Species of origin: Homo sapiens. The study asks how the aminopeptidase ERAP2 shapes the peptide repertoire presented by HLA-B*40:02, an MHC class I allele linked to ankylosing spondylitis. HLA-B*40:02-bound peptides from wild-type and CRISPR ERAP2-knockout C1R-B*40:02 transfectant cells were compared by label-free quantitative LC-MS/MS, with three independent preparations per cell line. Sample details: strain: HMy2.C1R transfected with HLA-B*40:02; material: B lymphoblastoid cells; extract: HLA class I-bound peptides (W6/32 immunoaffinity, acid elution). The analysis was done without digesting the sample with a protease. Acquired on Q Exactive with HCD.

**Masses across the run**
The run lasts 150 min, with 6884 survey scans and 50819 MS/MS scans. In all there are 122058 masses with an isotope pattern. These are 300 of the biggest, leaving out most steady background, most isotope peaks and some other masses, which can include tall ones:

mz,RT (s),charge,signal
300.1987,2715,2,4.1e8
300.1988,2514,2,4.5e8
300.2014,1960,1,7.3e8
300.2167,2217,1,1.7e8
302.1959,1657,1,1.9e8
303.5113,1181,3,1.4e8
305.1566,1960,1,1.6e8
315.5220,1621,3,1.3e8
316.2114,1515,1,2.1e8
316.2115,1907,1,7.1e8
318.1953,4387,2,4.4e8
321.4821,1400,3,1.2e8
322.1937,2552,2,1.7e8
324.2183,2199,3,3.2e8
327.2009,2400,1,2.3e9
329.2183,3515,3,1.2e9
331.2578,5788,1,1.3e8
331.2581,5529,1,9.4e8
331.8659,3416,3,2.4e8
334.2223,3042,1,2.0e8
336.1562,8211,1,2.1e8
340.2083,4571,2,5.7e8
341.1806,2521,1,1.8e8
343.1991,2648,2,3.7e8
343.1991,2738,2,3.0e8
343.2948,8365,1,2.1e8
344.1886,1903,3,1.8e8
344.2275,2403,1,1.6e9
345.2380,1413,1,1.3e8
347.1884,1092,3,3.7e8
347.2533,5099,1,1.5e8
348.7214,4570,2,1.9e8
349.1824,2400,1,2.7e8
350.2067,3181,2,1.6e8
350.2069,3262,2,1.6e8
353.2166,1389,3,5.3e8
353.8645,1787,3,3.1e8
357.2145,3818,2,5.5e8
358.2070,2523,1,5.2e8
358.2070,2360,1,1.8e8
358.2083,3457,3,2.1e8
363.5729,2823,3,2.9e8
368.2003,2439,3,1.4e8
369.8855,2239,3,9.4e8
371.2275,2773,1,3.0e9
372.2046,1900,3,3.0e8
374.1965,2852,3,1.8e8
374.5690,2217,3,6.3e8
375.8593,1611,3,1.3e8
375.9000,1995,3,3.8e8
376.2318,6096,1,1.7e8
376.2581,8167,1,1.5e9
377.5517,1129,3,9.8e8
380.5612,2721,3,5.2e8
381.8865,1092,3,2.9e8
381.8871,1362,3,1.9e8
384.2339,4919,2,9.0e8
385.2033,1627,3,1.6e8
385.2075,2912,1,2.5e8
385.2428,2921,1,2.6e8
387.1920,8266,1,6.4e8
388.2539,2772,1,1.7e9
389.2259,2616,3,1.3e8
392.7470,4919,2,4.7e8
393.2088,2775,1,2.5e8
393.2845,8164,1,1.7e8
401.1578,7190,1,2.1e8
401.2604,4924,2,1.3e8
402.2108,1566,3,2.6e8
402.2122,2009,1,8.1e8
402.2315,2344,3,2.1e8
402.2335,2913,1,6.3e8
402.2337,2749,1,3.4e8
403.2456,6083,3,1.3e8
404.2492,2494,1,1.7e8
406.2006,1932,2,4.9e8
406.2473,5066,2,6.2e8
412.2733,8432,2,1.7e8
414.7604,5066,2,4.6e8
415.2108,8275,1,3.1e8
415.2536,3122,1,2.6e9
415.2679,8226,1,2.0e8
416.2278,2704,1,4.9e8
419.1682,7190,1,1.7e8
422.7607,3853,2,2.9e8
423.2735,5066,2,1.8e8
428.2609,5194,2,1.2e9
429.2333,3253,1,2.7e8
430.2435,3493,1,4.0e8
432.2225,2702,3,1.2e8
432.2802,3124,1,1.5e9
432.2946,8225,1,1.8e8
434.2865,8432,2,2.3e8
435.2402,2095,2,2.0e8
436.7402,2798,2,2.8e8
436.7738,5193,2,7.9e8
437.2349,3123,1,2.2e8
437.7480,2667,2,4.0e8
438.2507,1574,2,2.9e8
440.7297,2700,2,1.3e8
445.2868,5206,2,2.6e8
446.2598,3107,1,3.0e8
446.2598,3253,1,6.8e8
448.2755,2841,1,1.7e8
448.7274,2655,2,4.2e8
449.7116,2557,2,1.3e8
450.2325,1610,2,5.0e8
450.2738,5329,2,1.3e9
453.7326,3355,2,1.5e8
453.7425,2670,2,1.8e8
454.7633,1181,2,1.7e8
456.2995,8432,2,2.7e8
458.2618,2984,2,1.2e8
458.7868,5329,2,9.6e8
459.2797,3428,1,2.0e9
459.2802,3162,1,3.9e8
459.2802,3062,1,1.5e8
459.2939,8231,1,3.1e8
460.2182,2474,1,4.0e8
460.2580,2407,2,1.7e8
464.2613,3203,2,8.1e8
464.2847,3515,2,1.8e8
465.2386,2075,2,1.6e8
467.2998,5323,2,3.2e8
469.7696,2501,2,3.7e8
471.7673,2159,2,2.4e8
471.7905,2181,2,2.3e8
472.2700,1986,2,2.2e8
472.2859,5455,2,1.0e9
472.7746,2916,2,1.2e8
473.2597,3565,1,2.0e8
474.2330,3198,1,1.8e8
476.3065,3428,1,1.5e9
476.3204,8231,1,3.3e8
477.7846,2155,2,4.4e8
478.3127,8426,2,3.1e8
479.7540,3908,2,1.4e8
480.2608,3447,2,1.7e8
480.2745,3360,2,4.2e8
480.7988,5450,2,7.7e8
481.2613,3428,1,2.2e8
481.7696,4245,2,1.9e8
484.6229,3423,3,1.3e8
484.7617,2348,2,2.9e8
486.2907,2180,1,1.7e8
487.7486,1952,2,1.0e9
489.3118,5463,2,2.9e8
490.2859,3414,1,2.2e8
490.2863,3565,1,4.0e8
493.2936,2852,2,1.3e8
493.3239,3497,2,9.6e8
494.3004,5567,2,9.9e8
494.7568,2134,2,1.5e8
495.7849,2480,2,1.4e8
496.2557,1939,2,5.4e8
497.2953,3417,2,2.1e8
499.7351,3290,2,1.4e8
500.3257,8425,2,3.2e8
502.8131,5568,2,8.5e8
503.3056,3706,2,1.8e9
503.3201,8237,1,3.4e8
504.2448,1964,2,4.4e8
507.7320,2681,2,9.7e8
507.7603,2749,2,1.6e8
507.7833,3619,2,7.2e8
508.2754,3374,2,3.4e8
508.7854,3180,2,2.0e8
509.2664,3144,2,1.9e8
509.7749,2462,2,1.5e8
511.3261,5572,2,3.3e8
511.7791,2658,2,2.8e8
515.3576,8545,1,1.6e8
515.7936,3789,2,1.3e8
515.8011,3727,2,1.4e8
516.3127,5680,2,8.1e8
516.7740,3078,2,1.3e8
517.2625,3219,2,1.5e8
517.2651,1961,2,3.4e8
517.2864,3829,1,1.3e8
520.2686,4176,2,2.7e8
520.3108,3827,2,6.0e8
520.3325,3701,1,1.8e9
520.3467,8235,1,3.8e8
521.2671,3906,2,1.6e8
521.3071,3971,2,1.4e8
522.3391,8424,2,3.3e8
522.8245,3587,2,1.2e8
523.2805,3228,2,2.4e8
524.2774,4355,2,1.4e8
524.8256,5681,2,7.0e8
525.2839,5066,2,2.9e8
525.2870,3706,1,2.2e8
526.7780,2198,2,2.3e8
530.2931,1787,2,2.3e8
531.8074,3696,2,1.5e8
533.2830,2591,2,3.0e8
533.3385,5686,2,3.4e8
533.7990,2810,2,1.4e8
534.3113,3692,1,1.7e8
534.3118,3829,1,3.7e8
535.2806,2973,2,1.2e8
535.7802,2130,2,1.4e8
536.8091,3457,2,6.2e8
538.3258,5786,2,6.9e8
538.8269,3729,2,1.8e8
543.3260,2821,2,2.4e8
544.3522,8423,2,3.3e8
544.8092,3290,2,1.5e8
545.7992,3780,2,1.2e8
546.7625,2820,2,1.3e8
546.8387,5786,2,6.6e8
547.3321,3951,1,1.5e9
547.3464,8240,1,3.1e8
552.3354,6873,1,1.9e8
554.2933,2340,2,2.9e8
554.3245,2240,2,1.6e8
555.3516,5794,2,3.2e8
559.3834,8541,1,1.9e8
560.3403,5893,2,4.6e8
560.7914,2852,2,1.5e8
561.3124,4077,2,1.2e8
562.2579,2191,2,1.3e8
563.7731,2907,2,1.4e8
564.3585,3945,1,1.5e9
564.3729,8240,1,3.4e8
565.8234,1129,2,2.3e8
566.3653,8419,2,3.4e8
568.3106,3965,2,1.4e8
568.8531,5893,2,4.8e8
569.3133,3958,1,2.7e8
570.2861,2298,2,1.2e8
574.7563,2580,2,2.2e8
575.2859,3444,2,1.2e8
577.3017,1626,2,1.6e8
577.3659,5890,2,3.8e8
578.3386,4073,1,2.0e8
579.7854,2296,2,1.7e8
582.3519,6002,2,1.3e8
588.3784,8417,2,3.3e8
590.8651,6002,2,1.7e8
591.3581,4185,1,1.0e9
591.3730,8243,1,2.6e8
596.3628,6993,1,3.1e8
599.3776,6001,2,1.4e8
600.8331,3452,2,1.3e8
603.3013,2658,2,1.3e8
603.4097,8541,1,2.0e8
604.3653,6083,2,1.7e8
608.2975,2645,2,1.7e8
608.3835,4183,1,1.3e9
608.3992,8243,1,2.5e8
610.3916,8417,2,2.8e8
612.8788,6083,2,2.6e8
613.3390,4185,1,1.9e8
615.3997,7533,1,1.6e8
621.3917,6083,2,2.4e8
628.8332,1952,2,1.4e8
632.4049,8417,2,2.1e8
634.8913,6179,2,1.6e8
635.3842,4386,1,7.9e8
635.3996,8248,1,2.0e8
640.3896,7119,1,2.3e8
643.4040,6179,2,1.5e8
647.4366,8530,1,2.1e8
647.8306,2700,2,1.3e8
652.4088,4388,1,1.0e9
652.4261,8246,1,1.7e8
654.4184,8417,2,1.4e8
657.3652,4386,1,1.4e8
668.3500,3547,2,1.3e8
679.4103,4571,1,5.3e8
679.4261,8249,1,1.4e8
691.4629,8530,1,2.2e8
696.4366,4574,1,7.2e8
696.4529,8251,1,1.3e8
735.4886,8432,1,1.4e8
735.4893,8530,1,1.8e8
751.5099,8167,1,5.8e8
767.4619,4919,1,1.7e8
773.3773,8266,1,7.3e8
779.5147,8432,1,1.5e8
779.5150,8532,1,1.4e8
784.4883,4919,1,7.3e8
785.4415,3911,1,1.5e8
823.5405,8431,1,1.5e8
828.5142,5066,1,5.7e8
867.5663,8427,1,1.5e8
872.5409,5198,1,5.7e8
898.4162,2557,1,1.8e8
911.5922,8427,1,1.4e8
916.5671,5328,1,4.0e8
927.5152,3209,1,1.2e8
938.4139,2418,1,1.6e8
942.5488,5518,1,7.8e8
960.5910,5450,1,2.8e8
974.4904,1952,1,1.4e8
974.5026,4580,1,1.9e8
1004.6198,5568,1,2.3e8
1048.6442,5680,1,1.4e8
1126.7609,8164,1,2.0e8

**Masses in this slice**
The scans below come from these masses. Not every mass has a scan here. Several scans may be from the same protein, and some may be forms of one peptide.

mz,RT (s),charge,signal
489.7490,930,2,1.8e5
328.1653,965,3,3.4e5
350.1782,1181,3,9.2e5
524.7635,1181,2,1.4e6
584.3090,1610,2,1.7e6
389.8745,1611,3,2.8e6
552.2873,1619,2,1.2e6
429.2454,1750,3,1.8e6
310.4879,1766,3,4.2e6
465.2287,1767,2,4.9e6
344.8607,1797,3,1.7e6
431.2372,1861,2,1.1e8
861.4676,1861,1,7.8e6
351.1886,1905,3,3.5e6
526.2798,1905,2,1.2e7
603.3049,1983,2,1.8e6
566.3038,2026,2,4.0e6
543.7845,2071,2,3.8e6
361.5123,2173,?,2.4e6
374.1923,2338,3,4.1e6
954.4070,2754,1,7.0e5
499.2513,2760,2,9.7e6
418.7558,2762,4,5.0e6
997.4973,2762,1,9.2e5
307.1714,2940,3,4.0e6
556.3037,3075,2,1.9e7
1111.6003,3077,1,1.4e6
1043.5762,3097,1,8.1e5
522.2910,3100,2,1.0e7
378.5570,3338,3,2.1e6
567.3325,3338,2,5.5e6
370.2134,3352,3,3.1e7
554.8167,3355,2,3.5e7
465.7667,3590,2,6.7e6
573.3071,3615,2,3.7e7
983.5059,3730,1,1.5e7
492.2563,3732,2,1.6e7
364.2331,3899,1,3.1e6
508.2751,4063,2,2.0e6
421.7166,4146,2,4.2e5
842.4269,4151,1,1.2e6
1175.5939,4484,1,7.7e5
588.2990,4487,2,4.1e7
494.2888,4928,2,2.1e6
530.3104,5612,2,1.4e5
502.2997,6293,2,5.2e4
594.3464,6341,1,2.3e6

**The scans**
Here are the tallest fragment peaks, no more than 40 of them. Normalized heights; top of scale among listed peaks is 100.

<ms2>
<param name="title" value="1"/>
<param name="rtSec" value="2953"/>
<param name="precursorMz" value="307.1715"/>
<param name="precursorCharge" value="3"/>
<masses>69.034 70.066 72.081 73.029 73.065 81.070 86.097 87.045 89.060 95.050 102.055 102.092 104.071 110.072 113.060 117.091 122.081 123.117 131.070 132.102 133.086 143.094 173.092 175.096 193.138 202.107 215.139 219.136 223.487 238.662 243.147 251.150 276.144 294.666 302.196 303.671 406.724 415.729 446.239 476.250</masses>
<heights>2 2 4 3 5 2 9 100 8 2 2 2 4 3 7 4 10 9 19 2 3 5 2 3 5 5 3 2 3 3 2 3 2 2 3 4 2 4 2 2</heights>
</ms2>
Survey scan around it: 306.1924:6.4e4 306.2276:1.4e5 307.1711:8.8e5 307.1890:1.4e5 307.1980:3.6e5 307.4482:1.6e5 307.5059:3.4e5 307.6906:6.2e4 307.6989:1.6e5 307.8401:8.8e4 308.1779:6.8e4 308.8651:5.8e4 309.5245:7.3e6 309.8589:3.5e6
Proposed sequence: AEIHLHSL [0.90]
Peak identities: 86.097 (imm L/I) | 303.671 (y5^2+) | 415.729 (y7-18^2+) | 110.072 (imm H) | 173.092 (a2) | 102.055 (imm E) | 219.136 (y2) | 294.666 (y5-18^2+) | 132.102 (y1)

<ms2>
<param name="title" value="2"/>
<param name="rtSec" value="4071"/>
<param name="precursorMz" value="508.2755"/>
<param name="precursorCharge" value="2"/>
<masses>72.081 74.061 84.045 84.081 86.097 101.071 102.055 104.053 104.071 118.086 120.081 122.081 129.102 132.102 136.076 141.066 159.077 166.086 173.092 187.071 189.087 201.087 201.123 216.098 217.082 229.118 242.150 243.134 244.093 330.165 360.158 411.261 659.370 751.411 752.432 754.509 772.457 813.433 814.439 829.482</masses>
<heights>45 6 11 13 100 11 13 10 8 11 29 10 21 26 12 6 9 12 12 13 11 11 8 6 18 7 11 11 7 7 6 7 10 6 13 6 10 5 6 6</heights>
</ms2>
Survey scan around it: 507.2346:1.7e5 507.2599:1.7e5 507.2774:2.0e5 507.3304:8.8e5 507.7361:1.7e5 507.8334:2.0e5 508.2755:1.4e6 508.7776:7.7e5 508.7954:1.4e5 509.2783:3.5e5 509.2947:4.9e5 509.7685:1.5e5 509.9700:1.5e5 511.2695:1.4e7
Proposed sequence: none found

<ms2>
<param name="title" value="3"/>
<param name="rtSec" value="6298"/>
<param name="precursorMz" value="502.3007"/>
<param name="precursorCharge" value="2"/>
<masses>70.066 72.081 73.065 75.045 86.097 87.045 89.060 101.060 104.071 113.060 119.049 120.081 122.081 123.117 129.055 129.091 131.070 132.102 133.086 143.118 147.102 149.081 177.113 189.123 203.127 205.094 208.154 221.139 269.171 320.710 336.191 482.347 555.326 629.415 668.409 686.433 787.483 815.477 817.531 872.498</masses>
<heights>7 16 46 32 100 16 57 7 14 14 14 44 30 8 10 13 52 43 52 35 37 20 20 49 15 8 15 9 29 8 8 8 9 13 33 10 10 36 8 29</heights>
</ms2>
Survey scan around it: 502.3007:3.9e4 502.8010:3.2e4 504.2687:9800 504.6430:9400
Proposed sequence: ADLRVLFGI [0.98]
Peak identities: 86.097 (imm L/I) | 189.123 (y2) | 120.081 (imm F) | 132.102 (y1) | 815.477 (b7) | 668.409 (b6) | 872.498 (b8) | 72.081 (imm V) | 787.483 (a7) | 555.326 (b5) | 336.191 (y3) | 817.531 (y7) | 482.347 (LRVL internal)

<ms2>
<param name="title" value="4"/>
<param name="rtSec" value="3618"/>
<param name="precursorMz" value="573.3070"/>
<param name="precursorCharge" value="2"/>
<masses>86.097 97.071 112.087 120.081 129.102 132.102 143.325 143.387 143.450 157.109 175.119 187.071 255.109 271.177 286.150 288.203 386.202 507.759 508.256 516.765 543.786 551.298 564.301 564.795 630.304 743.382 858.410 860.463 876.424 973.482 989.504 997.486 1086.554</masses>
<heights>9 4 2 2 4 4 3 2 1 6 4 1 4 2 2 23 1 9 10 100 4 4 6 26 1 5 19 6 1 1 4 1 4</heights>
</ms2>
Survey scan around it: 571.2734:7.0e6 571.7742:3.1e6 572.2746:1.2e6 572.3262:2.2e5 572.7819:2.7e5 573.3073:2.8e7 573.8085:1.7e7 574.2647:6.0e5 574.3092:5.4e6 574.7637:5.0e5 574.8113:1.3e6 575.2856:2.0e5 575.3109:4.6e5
Proposed sequence: REWTGIDRL [0.99]
Peak identities: 564.795 (parent-17^2+) | 288.203 (y2) | 858.410 (b7) | 508.256 (b8^2+ isotope) | 86.097 (imm L/I) | 507.759 (b8^2+) | 564.301 (parent-18^2+) | 860.463 (y7) | 743.382 (b6) | 989.504 (y8) | 132.102 (y1) | 286.150 (b2) | 112.087 (imm R-17) | 271.177 (y2-17) | 997.486 (b8-17) | 630.304 (b5) | 386.202 (y3-17)

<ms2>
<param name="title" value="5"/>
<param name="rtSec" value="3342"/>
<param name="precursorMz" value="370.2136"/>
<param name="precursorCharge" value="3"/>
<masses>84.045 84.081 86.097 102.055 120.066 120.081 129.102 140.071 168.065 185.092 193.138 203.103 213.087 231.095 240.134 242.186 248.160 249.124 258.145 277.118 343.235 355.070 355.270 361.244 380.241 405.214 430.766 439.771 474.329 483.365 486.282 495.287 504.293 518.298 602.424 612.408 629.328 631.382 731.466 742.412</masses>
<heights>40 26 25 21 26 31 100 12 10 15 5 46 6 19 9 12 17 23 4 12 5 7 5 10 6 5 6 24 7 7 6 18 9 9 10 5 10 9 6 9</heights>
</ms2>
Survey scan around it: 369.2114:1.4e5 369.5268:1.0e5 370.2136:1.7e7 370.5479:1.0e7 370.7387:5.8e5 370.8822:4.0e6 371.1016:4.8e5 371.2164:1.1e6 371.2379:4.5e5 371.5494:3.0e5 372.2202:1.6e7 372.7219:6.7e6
Proposed sequence: TEFEKILKT [0.99]
Peak identities: 203.103 (a2) | 84.045 (imm E-18) | 120.081 (imm F) | 120.066 (y1) | 84.081 (imm K-17) | 86.097 (imm L/I) | 439.771 (y7^2+) | 249.124 (EF-28 internal) | 102.055 (y1-18) | 231.095 (b2) | 495.287 (b8^2+) | 248.160 (y2) | 277.118 (EF internal) | 242.186 (KI internal) | 602.424 (y5) | 361.244 (y3) | 518.298 (FEKI internal) | 504.293 (y8^2+) | 240.134 (EK-18 internal) | 474.329 (y4) | 483.365 (KILK internal) | 213.087 (b2-18) | 731.466 (y6) | 430.766 (y7-18^2+) | 486.282 (b8-18^2+) | 343.235 (y3-18) | 405.214 (FEK internal) | 355.270 (KIL internal) | 258.145 (EK internal)

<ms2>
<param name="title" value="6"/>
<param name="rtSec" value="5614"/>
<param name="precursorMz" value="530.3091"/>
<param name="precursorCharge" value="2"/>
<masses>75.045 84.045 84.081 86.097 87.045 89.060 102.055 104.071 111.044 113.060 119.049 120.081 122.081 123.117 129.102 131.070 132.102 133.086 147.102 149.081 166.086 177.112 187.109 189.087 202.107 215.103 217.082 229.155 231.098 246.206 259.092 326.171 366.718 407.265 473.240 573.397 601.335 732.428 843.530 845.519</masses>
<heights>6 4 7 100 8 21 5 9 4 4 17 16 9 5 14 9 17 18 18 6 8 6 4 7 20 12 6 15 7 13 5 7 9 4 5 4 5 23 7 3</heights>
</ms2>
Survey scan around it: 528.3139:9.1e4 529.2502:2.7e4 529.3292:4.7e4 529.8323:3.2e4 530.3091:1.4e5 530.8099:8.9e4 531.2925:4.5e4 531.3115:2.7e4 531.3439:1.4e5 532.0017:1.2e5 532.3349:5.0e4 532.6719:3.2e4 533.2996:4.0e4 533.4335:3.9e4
Proposed sequence: VDIPVEFKL [0.95]
Peak identities: 86.097 (imm L/I) | 732.428 (y6) | 132.102 (y1) | 120.081 (imm F) | 215.103 (b2) | 366.718 (y6^2+) | 84.081 (imm K-17) | 326.171 (DIP internal) | 473.240 (PVEF internal) | 601.335 (PVEFK internal) | 102.055 (imm E) | 187.109 (a2) | 407.265 (y3) | 84.045 (imm E-18) | 845.519 (y7)

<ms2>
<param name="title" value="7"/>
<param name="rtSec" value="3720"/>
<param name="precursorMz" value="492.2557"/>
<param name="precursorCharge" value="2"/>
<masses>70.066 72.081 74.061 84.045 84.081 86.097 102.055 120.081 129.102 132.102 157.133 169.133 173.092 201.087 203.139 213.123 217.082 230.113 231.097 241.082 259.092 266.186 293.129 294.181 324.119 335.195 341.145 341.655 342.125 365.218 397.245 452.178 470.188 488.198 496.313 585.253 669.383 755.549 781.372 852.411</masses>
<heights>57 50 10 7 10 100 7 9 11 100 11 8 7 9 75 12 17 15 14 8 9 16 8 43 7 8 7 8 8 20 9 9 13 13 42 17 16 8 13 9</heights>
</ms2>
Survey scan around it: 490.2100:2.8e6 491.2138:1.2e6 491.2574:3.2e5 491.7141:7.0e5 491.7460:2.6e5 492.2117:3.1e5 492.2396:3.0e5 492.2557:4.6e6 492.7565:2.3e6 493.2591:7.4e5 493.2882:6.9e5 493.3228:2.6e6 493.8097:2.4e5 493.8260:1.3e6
Proposed sequence: EETQPPVAL [0.99]
Peak identities: 132.102 (y1) | 86.097 (imm L/I) | 203.139 (y2) | 70.066 (imm P) | 72.081 (imm V) | 294.181 (PPV internal) | 496.313 (y5) | 365.218 (PPVA internal) | 585.253 (b5) | 230.113 (TQ internal) | 231.097 (a2) | 781.372 (b7) | 488.198 (b4) | 470.188 (b4-18) | 74.061 (imm T) | 259.092 (b2) | 852.411 (b8) | 241.082 (b2-18) | 102.055 (a1) | 84.045 (imm E-18)

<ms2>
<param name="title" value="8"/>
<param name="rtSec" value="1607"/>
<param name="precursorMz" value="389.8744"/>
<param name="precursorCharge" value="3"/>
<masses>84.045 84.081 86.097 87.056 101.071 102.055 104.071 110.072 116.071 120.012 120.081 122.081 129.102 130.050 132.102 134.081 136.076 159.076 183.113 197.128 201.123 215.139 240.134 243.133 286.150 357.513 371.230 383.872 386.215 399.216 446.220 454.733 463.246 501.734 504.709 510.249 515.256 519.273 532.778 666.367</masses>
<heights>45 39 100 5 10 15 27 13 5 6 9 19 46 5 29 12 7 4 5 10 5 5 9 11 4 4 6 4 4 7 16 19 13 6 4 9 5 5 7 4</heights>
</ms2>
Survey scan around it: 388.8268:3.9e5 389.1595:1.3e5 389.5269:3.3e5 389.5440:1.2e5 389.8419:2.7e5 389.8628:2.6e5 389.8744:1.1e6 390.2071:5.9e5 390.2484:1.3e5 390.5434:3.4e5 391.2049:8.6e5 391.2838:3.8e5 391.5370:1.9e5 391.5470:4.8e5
Proposed sequence: KEISAHNQQL [0.90]
Peak identities: 86.097 (imm L/I) | 84.045 (imm E-18) | 84.081 (imm K-17) | 132.102 (y1) | 454.733 (b8^2+) | 446.220 (b8-17^2+) | 102.055 (imm E) | 110.072 (imm H) | 243.133 (y2-17) | 101.071 (imm Q) | 510.249 (b9-17^2+) | 240.134 (b2-18) | 371.230 (b3) | 87.056 (imm N) | 383.872 (parent-18^3+) | 666.367 (b6)

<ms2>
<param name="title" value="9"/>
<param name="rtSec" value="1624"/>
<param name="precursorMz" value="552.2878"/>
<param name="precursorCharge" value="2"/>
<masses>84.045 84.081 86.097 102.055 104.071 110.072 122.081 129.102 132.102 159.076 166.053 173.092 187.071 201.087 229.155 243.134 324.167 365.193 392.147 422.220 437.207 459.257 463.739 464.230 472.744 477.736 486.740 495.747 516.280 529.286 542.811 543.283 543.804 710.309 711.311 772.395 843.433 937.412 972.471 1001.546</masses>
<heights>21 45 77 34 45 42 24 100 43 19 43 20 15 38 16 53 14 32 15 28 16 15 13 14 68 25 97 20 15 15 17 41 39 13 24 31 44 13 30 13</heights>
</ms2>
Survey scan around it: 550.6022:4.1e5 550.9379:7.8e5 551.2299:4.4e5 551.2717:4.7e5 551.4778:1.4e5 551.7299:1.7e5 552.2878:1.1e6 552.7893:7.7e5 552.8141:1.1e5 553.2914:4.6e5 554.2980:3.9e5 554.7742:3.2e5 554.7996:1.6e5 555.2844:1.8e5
Proposed sequence: unidentified

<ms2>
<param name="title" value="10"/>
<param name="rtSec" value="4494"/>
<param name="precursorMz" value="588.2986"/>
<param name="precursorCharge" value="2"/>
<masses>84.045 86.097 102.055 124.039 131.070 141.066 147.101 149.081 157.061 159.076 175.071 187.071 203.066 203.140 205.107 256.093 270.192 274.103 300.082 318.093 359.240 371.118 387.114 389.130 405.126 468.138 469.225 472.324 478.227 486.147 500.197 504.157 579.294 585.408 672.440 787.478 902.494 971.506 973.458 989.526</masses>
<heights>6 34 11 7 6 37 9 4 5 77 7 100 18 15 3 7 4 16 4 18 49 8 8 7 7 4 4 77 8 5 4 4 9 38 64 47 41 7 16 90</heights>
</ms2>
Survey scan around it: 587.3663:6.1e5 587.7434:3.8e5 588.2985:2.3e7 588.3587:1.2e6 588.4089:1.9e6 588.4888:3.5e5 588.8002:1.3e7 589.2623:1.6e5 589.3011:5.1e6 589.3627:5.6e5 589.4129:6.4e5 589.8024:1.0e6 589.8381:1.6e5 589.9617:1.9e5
Proposed sequence: GESDDSILRLA [0.99]
Peak identities: 187.071 (b2) | 989.526 (y9) | 472.324 (y4) | 159.076 (a2) | 672.440 (y6) | 359.240 (y3) | 902.494 (y8) | 585.408 (y5) | 86.097 (imm L/I) | 318.093 (SDD internal) | 203.066 (SD internal) | 274.103 (b3) | 973.458 (b9) | 203.140 (y2) | 102.055 (imm E) | 579.294 (parent-18^2+) | 478.227 (b9-18^2+) | 371.118 (b4-18) | 175.071 (SD-28 internal) | 256.093 (b3-18) | 389.130 (b4) | 971.506 (y9-18) | 405.126 (SDDS internal) | 84.045 (imm E-18) | 486.147 (b5-18) | 504.157 (b5) | 270.192 (LR internal) | 300.082 (SDD-18 internal)

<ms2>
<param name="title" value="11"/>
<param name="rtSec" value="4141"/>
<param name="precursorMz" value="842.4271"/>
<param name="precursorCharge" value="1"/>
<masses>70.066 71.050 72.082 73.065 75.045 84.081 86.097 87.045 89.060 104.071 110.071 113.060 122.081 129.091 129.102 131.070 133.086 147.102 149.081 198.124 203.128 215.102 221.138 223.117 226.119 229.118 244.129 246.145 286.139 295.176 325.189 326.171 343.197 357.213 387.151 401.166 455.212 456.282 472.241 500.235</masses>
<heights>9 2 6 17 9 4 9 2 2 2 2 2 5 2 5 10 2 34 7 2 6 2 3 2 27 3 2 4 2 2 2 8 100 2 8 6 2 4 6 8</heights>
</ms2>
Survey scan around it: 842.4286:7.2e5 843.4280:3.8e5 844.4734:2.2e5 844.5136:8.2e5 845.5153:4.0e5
Proposed sequence: GDVDLPQV [0.85]
Peak identities: 343.197 (y3) | 226.119 (PQ internal) | 70.066 (imm P) | 86.097 (imm L/I) | 387.151 (b4) | 326.171 (DLP internal) | 500.235 (b5) | 72.082 (imm V) | 472.241 (a5) | 246.145 (y2) | 456.282 (y4) | 229.118 (DL internal) | 244.129 (a3) | 198.124 (PQ-28 internal) | 325.189 (y3-18) | 215.102 (DV internal)

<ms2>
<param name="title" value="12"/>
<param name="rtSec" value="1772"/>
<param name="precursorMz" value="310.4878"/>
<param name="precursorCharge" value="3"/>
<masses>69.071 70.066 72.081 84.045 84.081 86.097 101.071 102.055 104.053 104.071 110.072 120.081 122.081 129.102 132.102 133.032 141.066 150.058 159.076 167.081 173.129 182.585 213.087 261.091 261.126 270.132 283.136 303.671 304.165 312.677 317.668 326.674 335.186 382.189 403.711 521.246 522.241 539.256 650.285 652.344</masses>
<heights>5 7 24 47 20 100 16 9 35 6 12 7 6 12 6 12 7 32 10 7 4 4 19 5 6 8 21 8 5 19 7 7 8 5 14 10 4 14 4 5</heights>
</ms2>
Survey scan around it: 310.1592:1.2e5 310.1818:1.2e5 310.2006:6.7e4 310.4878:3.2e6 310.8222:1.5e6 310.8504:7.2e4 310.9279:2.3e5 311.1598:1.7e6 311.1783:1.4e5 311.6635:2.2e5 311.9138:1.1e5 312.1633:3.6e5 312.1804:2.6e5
Proposed sequence: KDHASIQM [0.90]
Peak identities: 86.097 (imm L/I) | 84.045 (imm Q-17) | 104.053 (imm M) | 150.058 (y1) | 84.081 (imm K-17) | 101.071 (imm Q) | 539.256 (b5) | 110.072 (imm H) | 521.246 (b5-18) | 159.076 (AS internal) | 270.132 (b5^2+) | 326.674 (b6^2+) | 317.668 (b6-18^2+) | 141.066 (AS-18 internal) | 261.126 (b5-18^2+) | 261.091 (y2-17) | 382.189 (b7-17^2+) | 652.344 (b6) | 182.585 (b3-17^2+)

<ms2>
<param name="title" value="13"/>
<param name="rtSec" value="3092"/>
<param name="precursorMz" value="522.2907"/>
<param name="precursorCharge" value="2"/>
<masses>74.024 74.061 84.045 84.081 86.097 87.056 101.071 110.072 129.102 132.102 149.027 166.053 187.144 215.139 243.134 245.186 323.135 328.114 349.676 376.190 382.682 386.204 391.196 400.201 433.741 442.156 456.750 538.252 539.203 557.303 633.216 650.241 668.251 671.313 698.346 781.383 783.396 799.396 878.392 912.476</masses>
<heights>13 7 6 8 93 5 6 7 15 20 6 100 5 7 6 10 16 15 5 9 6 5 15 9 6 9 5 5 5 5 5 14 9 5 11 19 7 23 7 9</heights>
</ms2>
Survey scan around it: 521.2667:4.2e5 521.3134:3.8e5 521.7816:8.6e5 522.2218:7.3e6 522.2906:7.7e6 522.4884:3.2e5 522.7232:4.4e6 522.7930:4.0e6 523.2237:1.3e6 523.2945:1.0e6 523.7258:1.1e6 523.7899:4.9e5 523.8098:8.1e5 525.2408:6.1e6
Proposed sequence: KEQSPQTLL [0.98]
Peak identities: 86.097 (imm L/I) | 799.396 (b7) | 132.102 (y1) | 781.383 (b7-18) | 391.196 (b7-18^2+) | 698.346 (b6) | 245.186 (y2) | 912.476 (b8) | 400.201 (b7^2+) | 84.081 (imm K-17) | 215.139 (TL internal) | 74.061 (imm T) | 101.071 (imm Q) | 84.045 (imm E-18) | 386.204 (b3) | 349.676 (b6^2+) | 187.144 (TL-28 internal)

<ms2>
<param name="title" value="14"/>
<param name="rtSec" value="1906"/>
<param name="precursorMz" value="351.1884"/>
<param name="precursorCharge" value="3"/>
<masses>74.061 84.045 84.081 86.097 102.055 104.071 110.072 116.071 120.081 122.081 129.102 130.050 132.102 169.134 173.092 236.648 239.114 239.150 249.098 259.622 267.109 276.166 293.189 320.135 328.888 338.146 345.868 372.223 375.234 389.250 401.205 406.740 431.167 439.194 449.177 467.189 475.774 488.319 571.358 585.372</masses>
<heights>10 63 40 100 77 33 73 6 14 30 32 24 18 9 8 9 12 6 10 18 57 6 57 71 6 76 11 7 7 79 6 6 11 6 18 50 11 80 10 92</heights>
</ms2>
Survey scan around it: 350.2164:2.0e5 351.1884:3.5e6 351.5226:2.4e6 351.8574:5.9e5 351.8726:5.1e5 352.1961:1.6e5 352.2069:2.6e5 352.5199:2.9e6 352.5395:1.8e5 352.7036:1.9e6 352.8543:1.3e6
Proposed sequence: HEAEPVRTL [0.99]
Peak identities: 86.097 (imm L/I) | 585.372 (y5) | 488.319 (y4) | 389.250 (y3) | 102.055 (imm E) | 338.146 (b3) | 110.072 (imm H) | 320.135 (b3-18) | 84.045 (imm E-18) | 293.189 (y5^2+) | 267.109 (b2) | 467.189 (b4) | 449.177 (b4-18) | 132.102 (y1) | 239.114 (a2) | 74.061 (imm T) | 249.098 (b2-18) | 372.223 (y3-17) | 401.205 (b7-18^2+) | 439.194 (a4)

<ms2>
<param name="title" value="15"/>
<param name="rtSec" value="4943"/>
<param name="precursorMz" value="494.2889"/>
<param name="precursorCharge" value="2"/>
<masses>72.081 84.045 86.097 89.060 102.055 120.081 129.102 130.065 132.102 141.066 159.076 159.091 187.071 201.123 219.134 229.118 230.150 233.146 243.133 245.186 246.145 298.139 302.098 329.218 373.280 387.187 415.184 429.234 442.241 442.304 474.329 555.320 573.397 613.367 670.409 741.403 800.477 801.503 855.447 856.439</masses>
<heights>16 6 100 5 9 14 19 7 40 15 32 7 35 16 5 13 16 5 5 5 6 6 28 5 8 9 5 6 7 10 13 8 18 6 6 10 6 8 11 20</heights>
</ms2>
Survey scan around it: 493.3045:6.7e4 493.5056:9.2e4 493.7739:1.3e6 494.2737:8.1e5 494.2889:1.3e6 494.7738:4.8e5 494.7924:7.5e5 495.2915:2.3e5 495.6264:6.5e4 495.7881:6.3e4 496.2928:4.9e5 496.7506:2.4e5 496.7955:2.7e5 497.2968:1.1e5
Proposed sequence: GEDIVTKLL [0.99]
Peak identities: 86.097 (imm L/I) | 132.102 (y1) | 187.071 (b2) | 159.076 (a2) | 302.098 (b3) | 573.397 (y5) | 201.123 (VT internal) | 72.081 (imm V) | 230.150 (TK internal) | 229.118 (DI internal) | 474.329 (y4) | 442.304 (IVTK internal) | 102.055 (imm E) | 387.187 (a4) | 801.503 (y7) | 373.280 (y3) | 429.234 (DIVT internal) | 84.045 (imm E-18) | 329.218 (VTK internal) | 415.184 (b4) | 245.186 (y2)

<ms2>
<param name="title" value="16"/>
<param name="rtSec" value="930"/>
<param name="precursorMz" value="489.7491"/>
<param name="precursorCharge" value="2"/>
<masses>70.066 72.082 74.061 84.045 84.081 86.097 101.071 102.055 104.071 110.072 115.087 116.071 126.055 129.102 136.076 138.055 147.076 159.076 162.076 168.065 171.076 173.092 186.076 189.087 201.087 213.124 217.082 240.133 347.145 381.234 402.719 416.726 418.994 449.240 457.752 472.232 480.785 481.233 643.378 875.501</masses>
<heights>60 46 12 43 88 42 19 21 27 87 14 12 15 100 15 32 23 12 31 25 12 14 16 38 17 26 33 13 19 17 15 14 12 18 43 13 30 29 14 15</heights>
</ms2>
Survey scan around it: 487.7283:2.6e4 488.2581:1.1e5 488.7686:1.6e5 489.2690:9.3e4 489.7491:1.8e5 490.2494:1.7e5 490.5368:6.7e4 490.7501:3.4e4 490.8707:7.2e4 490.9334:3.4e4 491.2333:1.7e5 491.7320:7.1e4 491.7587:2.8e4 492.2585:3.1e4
Proposed sequence: KEM[Oxidation]EKGLGA [0.60]
Peak identities: 84.081 (imm K-17) | 457.752 (parent-64^2+) | 84.045 (imm E-18) | 86.097 (imm L/I) | 481.233 (parent-17^2+) | 147.076 (y2) | 102.055 (imm E) | 240.133 (b2-18)

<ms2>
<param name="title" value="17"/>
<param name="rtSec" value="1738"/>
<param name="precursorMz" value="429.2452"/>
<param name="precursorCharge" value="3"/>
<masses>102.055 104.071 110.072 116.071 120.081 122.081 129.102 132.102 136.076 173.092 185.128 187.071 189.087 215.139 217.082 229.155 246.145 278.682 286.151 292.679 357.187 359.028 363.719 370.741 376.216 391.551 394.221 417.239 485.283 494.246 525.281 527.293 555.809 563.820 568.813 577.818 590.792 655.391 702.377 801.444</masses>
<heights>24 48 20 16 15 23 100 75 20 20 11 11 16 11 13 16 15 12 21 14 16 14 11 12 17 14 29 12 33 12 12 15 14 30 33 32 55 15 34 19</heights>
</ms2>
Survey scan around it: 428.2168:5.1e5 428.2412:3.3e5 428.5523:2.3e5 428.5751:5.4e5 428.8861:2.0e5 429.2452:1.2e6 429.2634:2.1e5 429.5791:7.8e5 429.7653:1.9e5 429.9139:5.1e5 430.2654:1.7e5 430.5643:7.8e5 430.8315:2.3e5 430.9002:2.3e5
Proposed sequence: REAKVERPSTL [0.99]
Peak identities: 132.102 (y1) | 702.377 (y6) | 485.283 (b4) | 568.813 (b10-18^2+) | 577.818 (b10^2+) | 102.055 (imm E) | 286.151 (b2) | 801.444 (y7) | 357.187 (b3) | 527.293 (b9^2+) | 292.679 (b5^2+) | 215.139 (y2-18)

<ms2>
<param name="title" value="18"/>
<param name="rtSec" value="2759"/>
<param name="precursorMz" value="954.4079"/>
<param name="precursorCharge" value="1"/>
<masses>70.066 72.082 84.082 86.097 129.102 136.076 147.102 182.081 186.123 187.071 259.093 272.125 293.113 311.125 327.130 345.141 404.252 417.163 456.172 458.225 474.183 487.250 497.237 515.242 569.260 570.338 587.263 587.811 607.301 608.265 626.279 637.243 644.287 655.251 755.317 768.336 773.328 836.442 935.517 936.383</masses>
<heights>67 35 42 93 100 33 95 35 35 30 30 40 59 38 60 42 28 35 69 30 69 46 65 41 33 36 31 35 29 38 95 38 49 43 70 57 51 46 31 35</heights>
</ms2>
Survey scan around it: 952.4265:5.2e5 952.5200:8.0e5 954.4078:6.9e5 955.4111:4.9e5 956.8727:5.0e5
Proposed sequence: GEIGGTEEY [0.90] / DAITNEEY [0.05]
The evidence is split between these peptides.
Peak identities for the first candidate: 626.279 (b7-18) | 86.097 (imm L/I) | 755.317 (b8-18) | 497.237 (b6-18) | 293.113 (y2-18) | 768.336 (y7) | 773.328 (b8) | 644.287 (b7) | 487.250 (a6) | 655.251 (y6) | 345.141 (GGTE internal) | 515.242 (b6) | 637.243 (y6-18) | 311.125 (y2) | 936.383 (parent-18) | 182.081 (y1) | 417.163 (GTEE internal) | 136.076 (imm Y) | 187.071 (b2)

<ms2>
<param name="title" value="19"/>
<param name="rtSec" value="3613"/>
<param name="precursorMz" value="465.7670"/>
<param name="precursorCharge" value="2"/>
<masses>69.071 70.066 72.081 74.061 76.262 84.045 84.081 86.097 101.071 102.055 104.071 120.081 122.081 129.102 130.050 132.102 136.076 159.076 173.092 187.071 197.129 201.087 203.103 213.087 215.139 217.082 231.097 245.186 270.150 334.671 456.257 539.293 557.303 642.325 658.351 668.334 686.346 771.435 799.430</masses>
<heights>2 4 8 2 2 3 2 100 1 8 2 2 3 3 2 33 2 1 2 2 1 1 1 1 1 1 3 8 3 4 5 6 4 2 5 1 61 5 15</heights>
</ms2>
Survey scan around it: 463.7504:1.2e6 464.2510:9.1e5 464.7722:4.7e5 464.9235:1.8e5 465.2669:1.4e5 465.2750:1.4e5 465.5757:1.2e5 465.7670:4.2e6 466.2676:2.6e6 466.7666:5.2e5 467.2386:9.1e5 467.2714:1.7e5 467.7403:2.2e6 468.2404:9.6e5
Proposed sequence: REAVTEIL [0.75] / TPTRTEII [0.20]
The evidence is split between these peptides.
Peak identities for the first candidate: 86.097 (imm L/I) | 686.346 (b6) | 132.102 (y1) | 799.430 (b7) | 245.186 (y2) | 102.055 (imm E) | 72.081 (imm V) | 539.293 (b5-18) | 456.257 (b4) | 771.435 (a7) | 658.351 (a6) | 557.303 (b5) | 334.671 (b6-18^2+) | 270.150 (b5-18^2+) | 84.045 (imm E-18) | 231.097 (TE internal) | 74.061 (imm T) | 173.092 (EA-28 internal) | 213.087 (TE-18 internal) | 201.087 (EA internal) | 668.334 (b6-18) | 203.103 (TE-28 internal)

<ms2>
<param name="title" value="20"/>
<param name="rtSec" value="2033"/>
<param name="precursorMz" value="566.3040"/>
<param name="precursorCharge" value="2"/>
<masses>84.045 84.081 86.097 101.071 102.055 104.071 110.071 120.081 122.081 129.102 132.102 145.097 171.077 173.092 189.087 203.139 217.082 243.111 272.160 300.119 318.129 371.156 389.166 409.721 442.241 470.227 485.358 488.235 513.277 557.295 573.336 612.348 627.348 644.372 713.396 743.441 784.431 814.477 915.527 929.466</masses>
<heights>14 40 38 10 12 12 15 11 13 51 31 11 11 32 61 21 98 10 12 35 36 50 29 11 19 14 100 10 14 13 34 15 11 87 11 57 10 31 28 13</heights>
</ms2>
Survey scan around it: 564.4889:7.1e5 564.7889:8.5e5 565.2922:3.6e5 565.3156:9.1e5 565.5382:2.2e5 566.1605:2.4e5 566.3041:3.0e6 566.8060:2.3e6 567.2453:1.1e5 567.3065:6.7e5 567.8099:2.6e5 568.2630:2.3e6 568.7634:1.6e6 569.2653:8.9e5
Proposed sequence: SETAVAKNQAL [0.99]
Peak identities: 217.082 (b2) | 644.372 (y6) | 189.087 (a2) | 743.441 (y7) | 371.156 (b4-18) | 84.081 (imm K-17) | 86.097 (imm L/I) | 318.129 (b3) | 300.119 (b3-18) | 573.336 (y5) | 173.092 (TA internal) | 814.477 (y8) | 132.102 (y1) | 389.166 (b4) | 915.527 (y9) | 203.139 (y2) | 442.241 (AKNQ internal) | 470.227 (b5-18) | 84.045 (imm E-18) | 557.295 (parent-18^2+) | 929.466 (b9) | 272.160 (TAV internal) | 102.055 (imm E) | 145.097 (TA-28 internal) | 627.348 (y6-17) | 243.111 (NQ internal) | 488.235 (b5) | 101.071 (imm Q)

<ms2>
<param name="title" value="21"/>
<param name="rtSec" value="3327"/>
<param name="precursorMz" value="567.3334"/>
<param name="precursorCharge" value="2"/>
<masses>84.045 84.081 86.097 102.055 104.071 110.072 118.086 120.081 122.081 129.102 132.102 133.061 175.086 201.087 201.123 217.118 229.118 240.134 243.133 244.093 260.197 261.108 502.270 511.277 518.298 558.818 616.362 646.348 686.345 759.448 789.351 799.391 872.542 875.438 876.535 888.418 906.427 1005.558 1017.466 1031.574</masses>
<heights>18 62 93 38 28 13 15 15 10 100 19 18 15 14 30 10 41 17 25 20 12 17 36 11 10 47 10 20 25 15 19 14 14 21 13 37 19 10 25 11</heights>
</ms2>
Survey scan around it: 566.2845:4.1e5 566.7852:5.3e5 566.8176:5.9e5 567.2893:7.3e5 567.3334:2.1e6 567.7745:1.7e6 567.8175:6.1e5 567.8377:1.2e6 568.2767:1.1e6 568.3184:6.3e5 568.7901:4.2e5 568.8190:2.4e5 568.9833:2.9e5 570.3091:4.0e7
Proposed sequence: KEFIKIIEN [0.99]
Peak identities: 86.097 (imm L/I) | 84.081 (imm K-17) | 558.818 (parent-17^2+) | 102.055 (imm E) | 244.093 (y2-18) | 133.061 (y1) | 84.045 (imm E-18) | 240.134 (b2-18) | 120.081 (imm F) | 876.535 (y7) | 518.298 (b4) | 1005.558 (y8) | 616.362 (y5)

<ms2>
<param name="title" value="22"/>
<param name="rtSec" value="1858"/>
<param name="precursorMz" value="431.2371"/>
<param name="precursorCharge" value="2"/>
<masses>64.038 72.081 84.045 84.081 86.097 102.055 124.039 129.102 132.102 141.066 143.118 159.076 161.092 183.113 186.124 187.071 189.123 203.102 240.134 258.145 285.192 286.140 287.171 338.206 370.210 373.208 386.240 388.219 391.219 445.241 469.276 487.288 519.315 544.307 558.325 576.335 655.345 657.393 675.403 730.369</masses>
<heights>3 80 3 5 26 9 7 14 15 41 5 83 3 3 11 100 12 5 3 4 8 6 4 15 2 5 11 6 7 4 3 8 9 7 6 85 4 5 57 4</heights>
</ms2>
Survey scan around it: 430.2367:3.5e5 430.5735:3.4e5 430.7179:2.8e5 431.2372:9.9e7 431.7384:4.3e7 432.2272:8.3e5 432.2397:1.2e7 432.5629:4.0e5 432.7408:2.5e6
Proposed sequence: GEVGKTTGI [0.99]
Peak identities: 187.071 (b2) | 576.335 (y6) | 159.076 (a2) | 72.081 (imm V) | 675.403 (y7) | 86.097 (imm L/I) | 132.102 (y1) | 338.206 (y7^2+) | 189.123 (y2) | 186.124 (GK internal) | 386.240 (VGKT internal) | 102.055 (imm E) | 519.315 (y5) | 285.192 (VGK internal) | 391.219 (y4) | 286.140 (b3) | 558.325 (y6-18) | 388.219 (GKTT internal) | 203.102 (TT internal) | 657.393 (y7-18) | 84.081 (imm K-17) | 373.208 (y4-18) | 655.345 (b7-18) | 287.171 (GKT internal) | 730.369 (b8) | 258.145 (a3) | 84.045 (imm E-18)

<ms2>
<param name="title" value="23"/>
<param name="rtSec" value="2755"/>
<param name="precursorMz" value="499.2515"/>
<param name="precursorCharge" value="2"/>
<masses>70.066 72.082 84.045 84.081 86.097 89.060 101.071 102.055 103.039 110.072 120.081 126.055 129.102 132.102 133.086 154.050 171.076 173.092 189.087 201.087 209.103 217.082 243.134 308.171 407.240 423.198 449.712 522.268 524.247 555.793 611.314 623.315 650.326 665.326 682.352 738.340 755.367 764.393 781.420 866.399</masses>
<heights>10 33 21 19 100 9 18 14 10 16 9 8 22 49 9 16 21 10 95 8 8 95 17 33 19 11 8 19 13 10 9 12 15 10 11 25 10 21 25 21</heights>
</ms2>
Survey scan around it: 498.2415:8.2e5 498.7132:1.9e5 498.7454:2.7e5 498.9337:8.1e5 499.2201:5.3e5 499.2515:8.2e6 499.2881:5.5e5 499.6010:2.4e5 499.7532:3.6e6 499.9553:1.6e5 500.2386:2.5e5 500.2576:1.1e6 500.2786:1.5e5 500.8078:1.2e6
Proposed sequence: SEVAHVDQL [0.99]
Peak identities: 86.097 (imm L/I) | 189.087 (a2) | 217.082 (b2) | 132.102 (y1) | 308.171 (VAH internal) | 72.082 (imm V) | 781.420 (y7) | 738.340 (b7) | 764.393 (y7-17) | 84.045 (imm E-18) | 866.399 (b8) | 407.240 (VAHV internal) | 101.071 (imm Q) | 243.134 (y2-17) | 110.072 (imm H) | 102.055 (imm E) | 524.247 (b5) | 623.315 (b6) | 682.352 (y6) | 423.198 (AHVD internal) | 665.326 (y6-17) | 611.314 (y5) | 209.103 (AH internal)

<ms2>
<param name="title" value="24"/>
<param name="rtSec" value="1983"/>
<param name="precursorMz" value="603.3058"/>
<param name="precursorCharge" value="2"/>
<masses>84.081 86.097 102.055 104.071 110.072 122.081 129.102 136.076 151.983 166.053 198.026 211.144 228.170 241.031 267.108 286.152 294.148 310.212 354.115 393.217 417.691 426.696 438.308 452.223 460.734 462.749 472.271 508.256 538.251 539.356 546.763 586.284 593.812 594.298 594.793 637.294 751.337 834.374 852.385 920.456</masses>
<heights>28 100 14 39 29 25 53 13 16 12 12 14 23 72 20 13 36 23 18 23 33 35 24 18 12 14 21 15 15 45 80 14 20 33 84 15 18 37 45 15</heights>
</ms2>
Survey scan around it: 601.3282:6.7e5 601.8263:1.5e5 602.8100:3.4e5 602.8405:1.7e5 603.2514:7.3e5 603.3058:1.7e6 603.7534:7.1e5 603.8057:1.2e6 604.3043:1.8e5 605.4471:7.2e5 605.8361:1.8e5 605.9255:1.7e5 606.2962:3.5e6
Proposed sequence: REFRGQENGL [0.30]
Peak identities: 86.097 (imm L/I) | 594.793 (parent-17^2+) | 594.298 (parent-18^2+) | 452.223 (b7^2+) | 920.456 (y8) | 102.055 (imm E) | 286.152 (b2) | 460.734 (y8^2+)

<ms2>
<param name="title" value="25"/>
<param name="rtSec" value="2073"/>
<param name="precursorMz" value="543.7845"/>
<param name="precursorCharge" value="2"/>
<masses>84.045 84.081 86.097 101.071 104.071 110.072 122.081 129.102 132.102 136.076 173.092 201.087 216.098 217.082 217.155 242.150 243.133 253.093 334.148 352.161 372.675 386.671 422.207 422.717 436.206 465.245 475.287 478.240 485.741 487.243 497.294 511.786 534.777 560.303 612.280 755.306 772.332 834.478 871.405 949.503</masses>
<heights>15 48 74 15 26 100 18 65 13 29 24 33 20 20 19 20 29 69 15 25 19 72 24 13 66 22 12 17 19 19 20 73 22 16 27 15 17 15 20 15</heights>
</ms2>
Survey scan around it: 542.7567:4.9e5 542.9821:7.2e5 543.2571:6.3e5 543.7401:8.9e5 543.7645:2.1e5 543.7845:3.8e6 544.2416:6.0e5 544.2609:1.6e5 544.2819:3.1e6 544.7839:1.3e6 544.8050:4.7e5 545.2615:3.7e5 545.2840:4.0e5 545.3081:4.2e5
Proposed sequence: HDVIM[Oxidation]KSQL [0.99]
Peak identities: 110.072 (imm H) | 86.097 (imm L/I) | 511.786 (parent-64^2+) | 253.093 (b2) | 84.081 (imm K-17) | 243.133 (y2-17) | 612.280 (b5) | 352.161 (b3) | 465.245 (b4) | 534.777 (parent-18^2+) | 242.150 (y2-18) | 478.240 (b8^2+) | 84.045 (imm Q-17) | 101.071 (imm Q) | 949.503 (y8) | 834.478 (y7) | 334.148 (b3-18) | 132.102 (y1) | 475.287 (y4)

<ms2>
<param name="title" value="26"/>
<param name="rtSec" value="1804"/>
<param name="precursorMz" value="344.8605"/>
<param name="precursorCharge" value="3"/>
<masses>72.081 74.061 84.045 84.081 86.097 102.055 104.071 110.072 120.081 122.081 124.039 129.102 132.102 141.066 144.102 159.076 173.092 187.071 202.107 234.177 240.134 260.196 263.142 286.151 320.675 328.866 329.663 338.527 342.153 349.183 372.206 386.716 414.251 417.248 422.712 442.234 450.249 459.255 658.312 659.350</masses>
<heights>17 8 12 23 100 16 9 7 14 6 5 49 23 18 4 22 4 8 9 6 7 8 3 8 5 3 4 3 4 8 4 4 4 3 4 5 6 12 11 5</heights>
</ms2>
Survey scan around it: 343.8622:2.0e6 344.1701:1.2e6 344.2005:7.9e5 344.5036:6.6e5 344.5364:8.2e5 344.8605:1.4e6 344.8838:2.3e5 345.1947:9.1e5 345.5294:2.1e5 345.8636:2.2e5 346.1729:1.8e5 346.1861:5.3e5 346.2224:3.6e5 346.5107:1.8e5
Proposed sequence: REKEVSATL [0.75]
Peak identities: 86.097 (imm L/I) | 84.081 (imm K-17) | 132.102 (y1) | 72.081 (imm V) | 102.055 (imm E) | 84.045 (imm E-18) | 74.061 (imm T) | 286.151 (b2) | 442.234 (b8-18^2+) | 414.251 (b3) | 263.142 (b4-18^2+)

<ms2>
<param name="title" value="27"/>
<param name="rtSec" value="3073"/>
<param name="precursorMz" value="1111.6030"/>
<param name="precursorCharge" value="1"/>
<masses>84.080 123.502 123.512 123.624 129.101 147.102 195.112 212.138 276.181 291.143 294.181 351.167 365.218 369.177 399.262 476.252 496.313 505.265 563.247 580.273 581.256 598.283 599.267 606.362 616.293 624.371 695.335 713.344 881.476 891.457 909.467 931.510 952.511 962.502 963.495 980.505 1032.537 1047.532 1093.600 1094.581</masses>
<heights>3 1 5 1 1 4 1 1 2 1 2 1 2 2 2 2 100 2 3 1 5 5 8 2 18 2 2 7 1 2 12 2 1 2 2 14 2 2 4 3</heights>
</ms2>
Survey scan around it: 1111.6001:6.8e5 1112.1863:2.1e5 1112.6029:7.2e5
Compared with scan 7, this peptide measures about 128.10 Da heavier. Shared peaks include that scan's y5. Moved by the same mass: scan 7's b4 to 616.293 (b5 here), b5 to 713.344 (b6 here), b7 to 909.467 (b8 here), b8 to 980.505 (b9 here).
Proposed sequence: KEETQPPVAL [0.99]
Peak identities: 496.313 (y5) | 616.293 (b5) | 980.505 (b9) | 909.467 (b8) | 599.267 (b5-17) | 713.344 (b6) | 598.283 (b5-18) | 1094.581 (parent-17) | 84.080 (imm K-17) | 624.371 (y6) | 294.181 (PPV internal) | 365.218 (PPVA internal) | 399.262 (y4) | 695.335 (b6-18) | 962.502 (b9-18) | 891.457 (b8-18) | 952.511 (a9) | 195.112 (PP internal) | 881.476 (a8)

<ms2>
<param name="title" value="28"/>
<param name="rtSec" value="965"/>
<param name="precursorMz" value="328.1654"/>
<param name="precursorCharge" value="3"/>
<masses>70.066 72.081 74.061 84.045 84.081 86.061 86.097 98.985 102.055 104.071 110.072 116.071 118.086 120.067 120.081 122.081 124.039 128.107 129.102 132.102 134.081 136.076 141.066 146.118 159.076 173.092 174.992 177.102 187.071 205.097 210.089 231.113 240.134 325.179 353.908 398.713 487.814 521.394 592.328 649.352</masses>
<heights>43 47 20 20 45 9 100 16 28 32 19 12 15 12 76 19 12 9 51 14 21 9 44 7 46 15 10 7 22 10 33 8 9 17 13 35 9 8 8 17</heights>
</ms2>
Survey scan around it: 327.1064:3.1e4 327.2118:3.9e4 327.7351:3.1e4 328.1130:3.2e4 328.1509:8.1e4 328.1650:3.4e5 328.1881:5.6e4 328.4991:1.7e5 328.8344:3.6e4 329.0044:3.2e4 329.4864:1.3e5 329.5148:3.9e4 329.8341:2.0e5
Proposed sequence: GEFGSEKKT [0.99]
Peak identities: 120.081 (imm F) | 159.076 (a2) | 84.081 (imm K-17) | 398.713 (y7^2+) | 102.055 (y1-18) | 187.071 (b2) | 84.045 (imm E-18) | 74.061 (imm T) | 325.179 (y6^2+) | 649.352 (y6) | 116.071 (y2-17^2+) | 120.067 (y1) | 592.328 (y5)

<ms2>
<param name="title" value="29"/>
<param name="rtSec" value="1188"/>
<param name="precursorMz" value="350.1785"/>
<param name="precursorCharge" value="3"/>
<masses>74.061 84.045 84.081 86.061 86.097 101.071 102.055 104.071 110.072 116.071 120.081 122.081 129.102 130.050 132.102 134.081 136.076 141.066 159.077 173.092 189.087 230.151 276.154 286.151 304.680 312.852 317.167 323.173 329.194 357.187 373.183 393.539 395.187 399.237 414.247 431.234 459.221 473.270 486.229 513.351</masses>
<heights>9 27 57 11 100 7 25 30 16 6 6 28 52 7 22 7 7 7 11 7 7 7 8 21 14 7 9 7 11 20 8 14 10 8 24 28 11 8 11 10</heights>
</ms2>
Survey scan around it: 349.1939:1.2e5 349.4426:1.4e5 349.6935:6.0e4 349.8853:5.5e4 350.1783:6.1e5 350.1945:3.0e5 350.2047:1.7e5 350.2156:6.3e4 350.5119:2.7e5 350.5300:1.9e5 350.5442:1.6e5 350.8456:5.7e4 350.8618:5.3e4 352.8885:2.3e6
Proposed sequence: REAEM[Oxidation]RQL [0.99]
Peak identities: 86.097 (imm L/I) | 84.045 (imm E-18) | 102.055 (imm E) | 132.102 (y1) | 286.151 (b2) | 357.187 (b3) | 486.229 (b4) | 329.194 (a3) | 459.221 (b7^2+) | 395.187 (b6^2+) | 373.183 (y6-18^2+) | 399.237 (y3-17) | 101.071 (imm Q)

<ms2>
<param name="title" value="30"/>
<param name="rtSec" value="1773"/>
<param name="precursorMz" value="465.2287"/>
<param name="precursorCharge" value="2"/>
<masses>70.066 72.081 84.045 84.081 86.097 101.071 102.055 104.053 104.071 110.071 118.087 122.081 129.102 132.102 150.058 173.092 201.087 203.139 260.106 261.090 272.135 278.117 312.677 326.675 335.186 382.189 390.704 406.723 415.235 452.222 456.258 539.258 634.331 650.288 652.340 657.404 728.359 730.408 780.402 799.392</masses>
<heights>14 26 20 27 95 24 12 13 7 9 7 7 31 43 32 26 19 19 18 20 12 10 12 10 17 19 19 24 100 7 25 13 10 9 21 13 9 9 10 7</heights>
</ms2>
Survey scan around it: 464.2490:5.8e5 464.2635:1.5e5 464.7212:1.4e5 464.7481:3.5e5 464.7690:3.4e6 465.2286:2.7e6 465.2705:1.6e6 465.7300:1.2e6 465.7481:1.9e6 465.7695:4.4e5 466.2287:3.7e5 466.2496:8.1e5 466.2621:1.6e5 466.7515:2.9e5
The same neutral mass as scan 12, at another charge and at about the same time. Recurring here: scan 12's b5, b6, b6^2+ and y1.
Proposed sequence: KDHASIQM [0.99]
Peak identities: 86.097 (imm L/I) | 150.058 (y1) | 84.081 (imm K-17) | 101.071 (imm Q) | 652.340 (b6) | 84.045 (imm Q-17) | 261.090 (y2-17) | 382.189 (b7-17^2+) | 390.704 (b7^2+) | 260.106 (y2-18) | 104.053 (imm M) | 539.258 (b5) | 780.402 (b7) | 326.675 (b6^2+) | 278.117 (y2) | 634.331 (b6-18) | 110.071 (imm H) | 452.222 (b4)

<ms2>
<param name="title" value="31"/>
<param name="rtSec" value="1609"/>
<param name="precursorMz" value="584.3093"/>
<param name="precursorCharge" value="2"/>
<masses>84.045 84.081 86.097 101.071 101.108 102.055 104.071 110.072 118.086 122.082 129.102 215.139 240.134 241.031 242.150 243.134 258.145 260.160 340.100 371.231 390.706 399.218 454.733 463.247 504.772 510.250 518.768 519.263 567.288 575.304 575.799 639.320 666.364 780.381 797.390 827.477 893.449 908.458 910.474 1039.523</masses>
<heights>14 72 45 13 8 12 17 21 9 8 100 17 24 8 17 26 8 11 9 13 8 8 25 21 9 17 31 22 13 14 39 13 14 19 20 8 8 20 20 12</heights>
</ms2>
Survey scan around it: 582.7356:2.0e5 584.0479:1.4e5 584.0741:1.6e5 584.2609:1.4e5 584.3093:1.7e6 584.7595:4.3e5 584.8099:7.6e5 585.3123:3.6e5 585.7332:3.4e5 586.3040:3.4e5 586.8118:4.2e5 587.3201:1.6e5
The same neutral mass as scan 8, in a different charge state and at about the same time. Recurring here: that scan's b3, b6 and b8^2+.
Proposed sequence: KEISAHNQQL [0.99]
Peak identities: 84.081 (imm K-17) | 86.097 (imm L/I) | 575.799 (parent-17^2+) | 518.768 (b9^2+) | 243.134 (y2-17) | 454.733 (b8^2+) | 240.134 (b2-18) | 110.072 (imm H) | 908.458 (b8) | 910.474 (y8) | 797.390 (y7) | 510.250 (b9-17^2+) | 242.150 (y2-18) | 666.364 (b6) | 575.304 (parent-18^2+) | 84.045 (imm E-18) | 101.071 (imm Q) | 639.320 (y5) | 371.231 (b3) | 1039.523 (y9) | 102.055 (imm E) | 260.160 (y2) | 258.145 (b2) | 101.108 (a1) | 390.706 (b7^2+) | 893.449 (y8-17)

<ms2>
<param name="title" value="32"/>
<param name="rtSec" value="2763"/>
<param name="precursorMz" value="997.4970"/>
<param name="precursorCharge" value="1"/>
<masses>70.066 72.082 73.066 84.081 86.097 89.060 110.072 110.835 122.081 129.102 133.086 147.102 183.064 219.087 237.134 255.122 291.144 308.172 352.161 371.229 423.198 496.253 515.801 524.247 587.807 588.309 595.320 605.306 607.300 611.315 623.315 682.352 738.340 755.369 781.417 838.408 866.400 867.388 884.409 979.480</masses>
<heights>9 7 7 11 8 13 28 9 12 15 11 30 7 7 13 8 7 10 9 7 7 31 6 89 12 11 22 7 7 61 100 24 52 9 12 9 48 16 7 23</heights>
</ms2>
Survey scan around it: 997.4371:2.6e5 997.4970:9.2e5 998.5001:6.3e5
Same neutral mass as scan 23, at another charge and at about the same time. Shared peaks include that scan's b5, b6, b7, b8, y5, y6 and y7.
Proposed sequence: SEVAHVDQL [0.99]
Peak identities: 623.315 (b6) | 524.247 (b5) | 611.315 (y5) | 738.340 (b7) | 866.400 (b8) | 496.253 (a5) | 110.072 (imm H) | 682.352 (y6) | 979.480 (parent-18) | 595.320 (a6) | 237.134 (HV internal) | 781.417 (y7) | 308.172 (VAH internal) | 838.408 (a8) | 352.161 (HVD internal) | 86.097 (imm L/I) | 605.306 (b6-18) | 423.198 (AHVD internal) | 72.082 (imm V)

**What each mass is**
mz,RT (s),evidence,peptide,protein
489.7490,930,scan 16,KEM[Oxidation]EKGLGA (uncertain),"HK2, if the peptide is right"
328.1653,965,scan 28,GEFGSEKKT,PCNT
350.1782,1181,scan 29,REAEM[Oxidation]RQL,PCNT
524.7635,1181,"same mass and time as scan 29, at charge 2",REAEM[Oxidation]RQL,PCNT
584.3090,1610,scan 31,KEISAHNQQL,DOT1L
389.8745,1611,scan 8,KEISAHNQQL,DOT1L
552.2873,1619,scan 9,unassigned,-
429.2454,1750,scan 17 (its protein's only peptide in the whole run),REAKVERPSTL,C1orf198 (rests on one peptide)
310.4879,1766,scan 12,KDHASIQM,RPS21
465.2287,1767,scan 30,KDHASIQM,RPS21
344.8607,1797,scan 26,REKEVSATL (uncertain),"PCNT, if the peptide is right"
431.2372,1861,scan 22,GEVGKTTGI,ACLY
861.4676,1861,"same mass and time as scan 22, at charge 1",GEVGKTTGI,ACLY
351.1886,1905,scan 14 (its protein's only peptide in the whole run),HEAEPVRTL,ZBTB38 (rests on one peptide)
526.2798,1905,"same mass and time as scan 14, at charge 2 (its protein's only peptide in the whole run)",HEAEPVRTL,ZBTB38 (rests on one peptide)
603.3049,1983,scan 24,REFRGQENGL (only a guess),"UBAP2L, if the peptide is right"
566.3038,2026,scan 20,SETAVAKNQAL,ACLY
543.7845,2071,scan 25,HDVIM[Oxidation]KSQL,PPP1R16B
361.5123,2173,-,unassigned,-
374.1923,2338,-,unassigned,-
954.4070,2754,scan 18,GEIGGTEEY,ACLY
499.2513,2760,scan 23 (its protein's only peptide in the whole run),SEVAHVDQL,SETDB1 (rests on one peptide)
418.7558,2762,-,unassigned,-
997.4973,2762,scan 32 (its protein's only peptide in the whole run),SEVAHVDQL,SETDB1 (rests on one peptide)
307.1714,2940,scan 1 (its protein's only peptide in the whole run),AEIHLHSL,PIM1 (rests on one peptide)
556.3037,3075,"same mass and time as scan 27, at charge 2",KEETQPPVAL,SERBP1
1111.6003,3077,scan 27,KEETQPPVAL,SERBP1
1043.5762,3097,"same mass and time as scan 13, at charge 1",KEQSPQTLL,PPP1R16B
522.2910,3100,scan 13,KEQSPQTLL,PPP1R16B
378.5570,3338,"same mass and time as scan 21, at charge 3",KEFIKIIEN,CAPZA1
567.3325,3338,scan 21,KEFIKIIEN,CAPZA1
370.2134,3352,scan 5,TEFEKILKT,COPS2
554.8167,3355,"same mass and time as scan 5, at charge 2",TEFEKILKT,COPS2
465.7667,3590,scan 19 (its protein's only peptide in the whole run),REAVTEIL (uncertain),"TSN, if the peptide is right (rests on one peptide)"
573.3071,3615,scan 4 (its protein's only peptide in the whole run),REWTGIDRL,RRP1 (rests on one peptide)
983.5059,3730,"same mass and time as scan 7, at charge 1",EETQPPVAL,SERBP1
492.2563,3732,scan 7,EETQPPVAL,SERBP1
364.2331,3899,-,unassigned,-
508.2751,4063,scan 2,unassigned,-
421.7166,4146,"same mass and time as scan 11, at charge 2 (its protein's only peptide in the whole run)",GDVDLPQV,YDJC (rests on one peptide)
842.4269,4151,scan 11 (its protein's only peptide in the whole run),GDVDLPQV,YDJC (rests on one peptide)
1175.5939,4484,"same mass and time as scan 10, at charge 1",GESDDSILRLA,RPS21
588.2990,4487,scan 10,GESDDSILRLA,RPS21
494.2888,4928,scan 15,GEDIVTKLL,BFAR
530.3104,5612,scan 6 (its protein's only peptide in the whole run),VDIPVEFKL,ATP13A1 (rests on one peptide)
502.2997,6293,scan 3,ADLRVLFGI,TTF2
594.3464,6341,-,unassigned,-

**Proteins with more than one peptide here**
- Scans 7 and 27: 2 peptides of SERPINE1 mRNA-binding protein 1 (SERBP1, Q8NC51). These scans cover residues 92-101 of its 408 residues.
- Scans 10, 12 and 30: 2 peptides of Small ribosomal subunit protein eS21 (RPS21, P63220). These scans cover residues 27-34 and 63-73 of its 83 residues.
- Scans 13 and 25: 2 peptides of Protein phosphatase 1 regulatory inhibitor subunit 16B (PPP1R16B, Q96T49). These scans cover residues 318-326 and 473-481 of its 567 residues.
- Scans 18, 20 and 22: 3 peptides of ATP-citrate synthase (ACLY, P53396). These scans cover residues 392-400, 717-725 and 769-779 of its 1101 residues.
- Scans 28 and 29: 2 peptides of Pericentrin (PCNT, O95613). These scans cover residues 792-799 and 1056-1064 of its 3336 residues. Scan 26 may belong here too.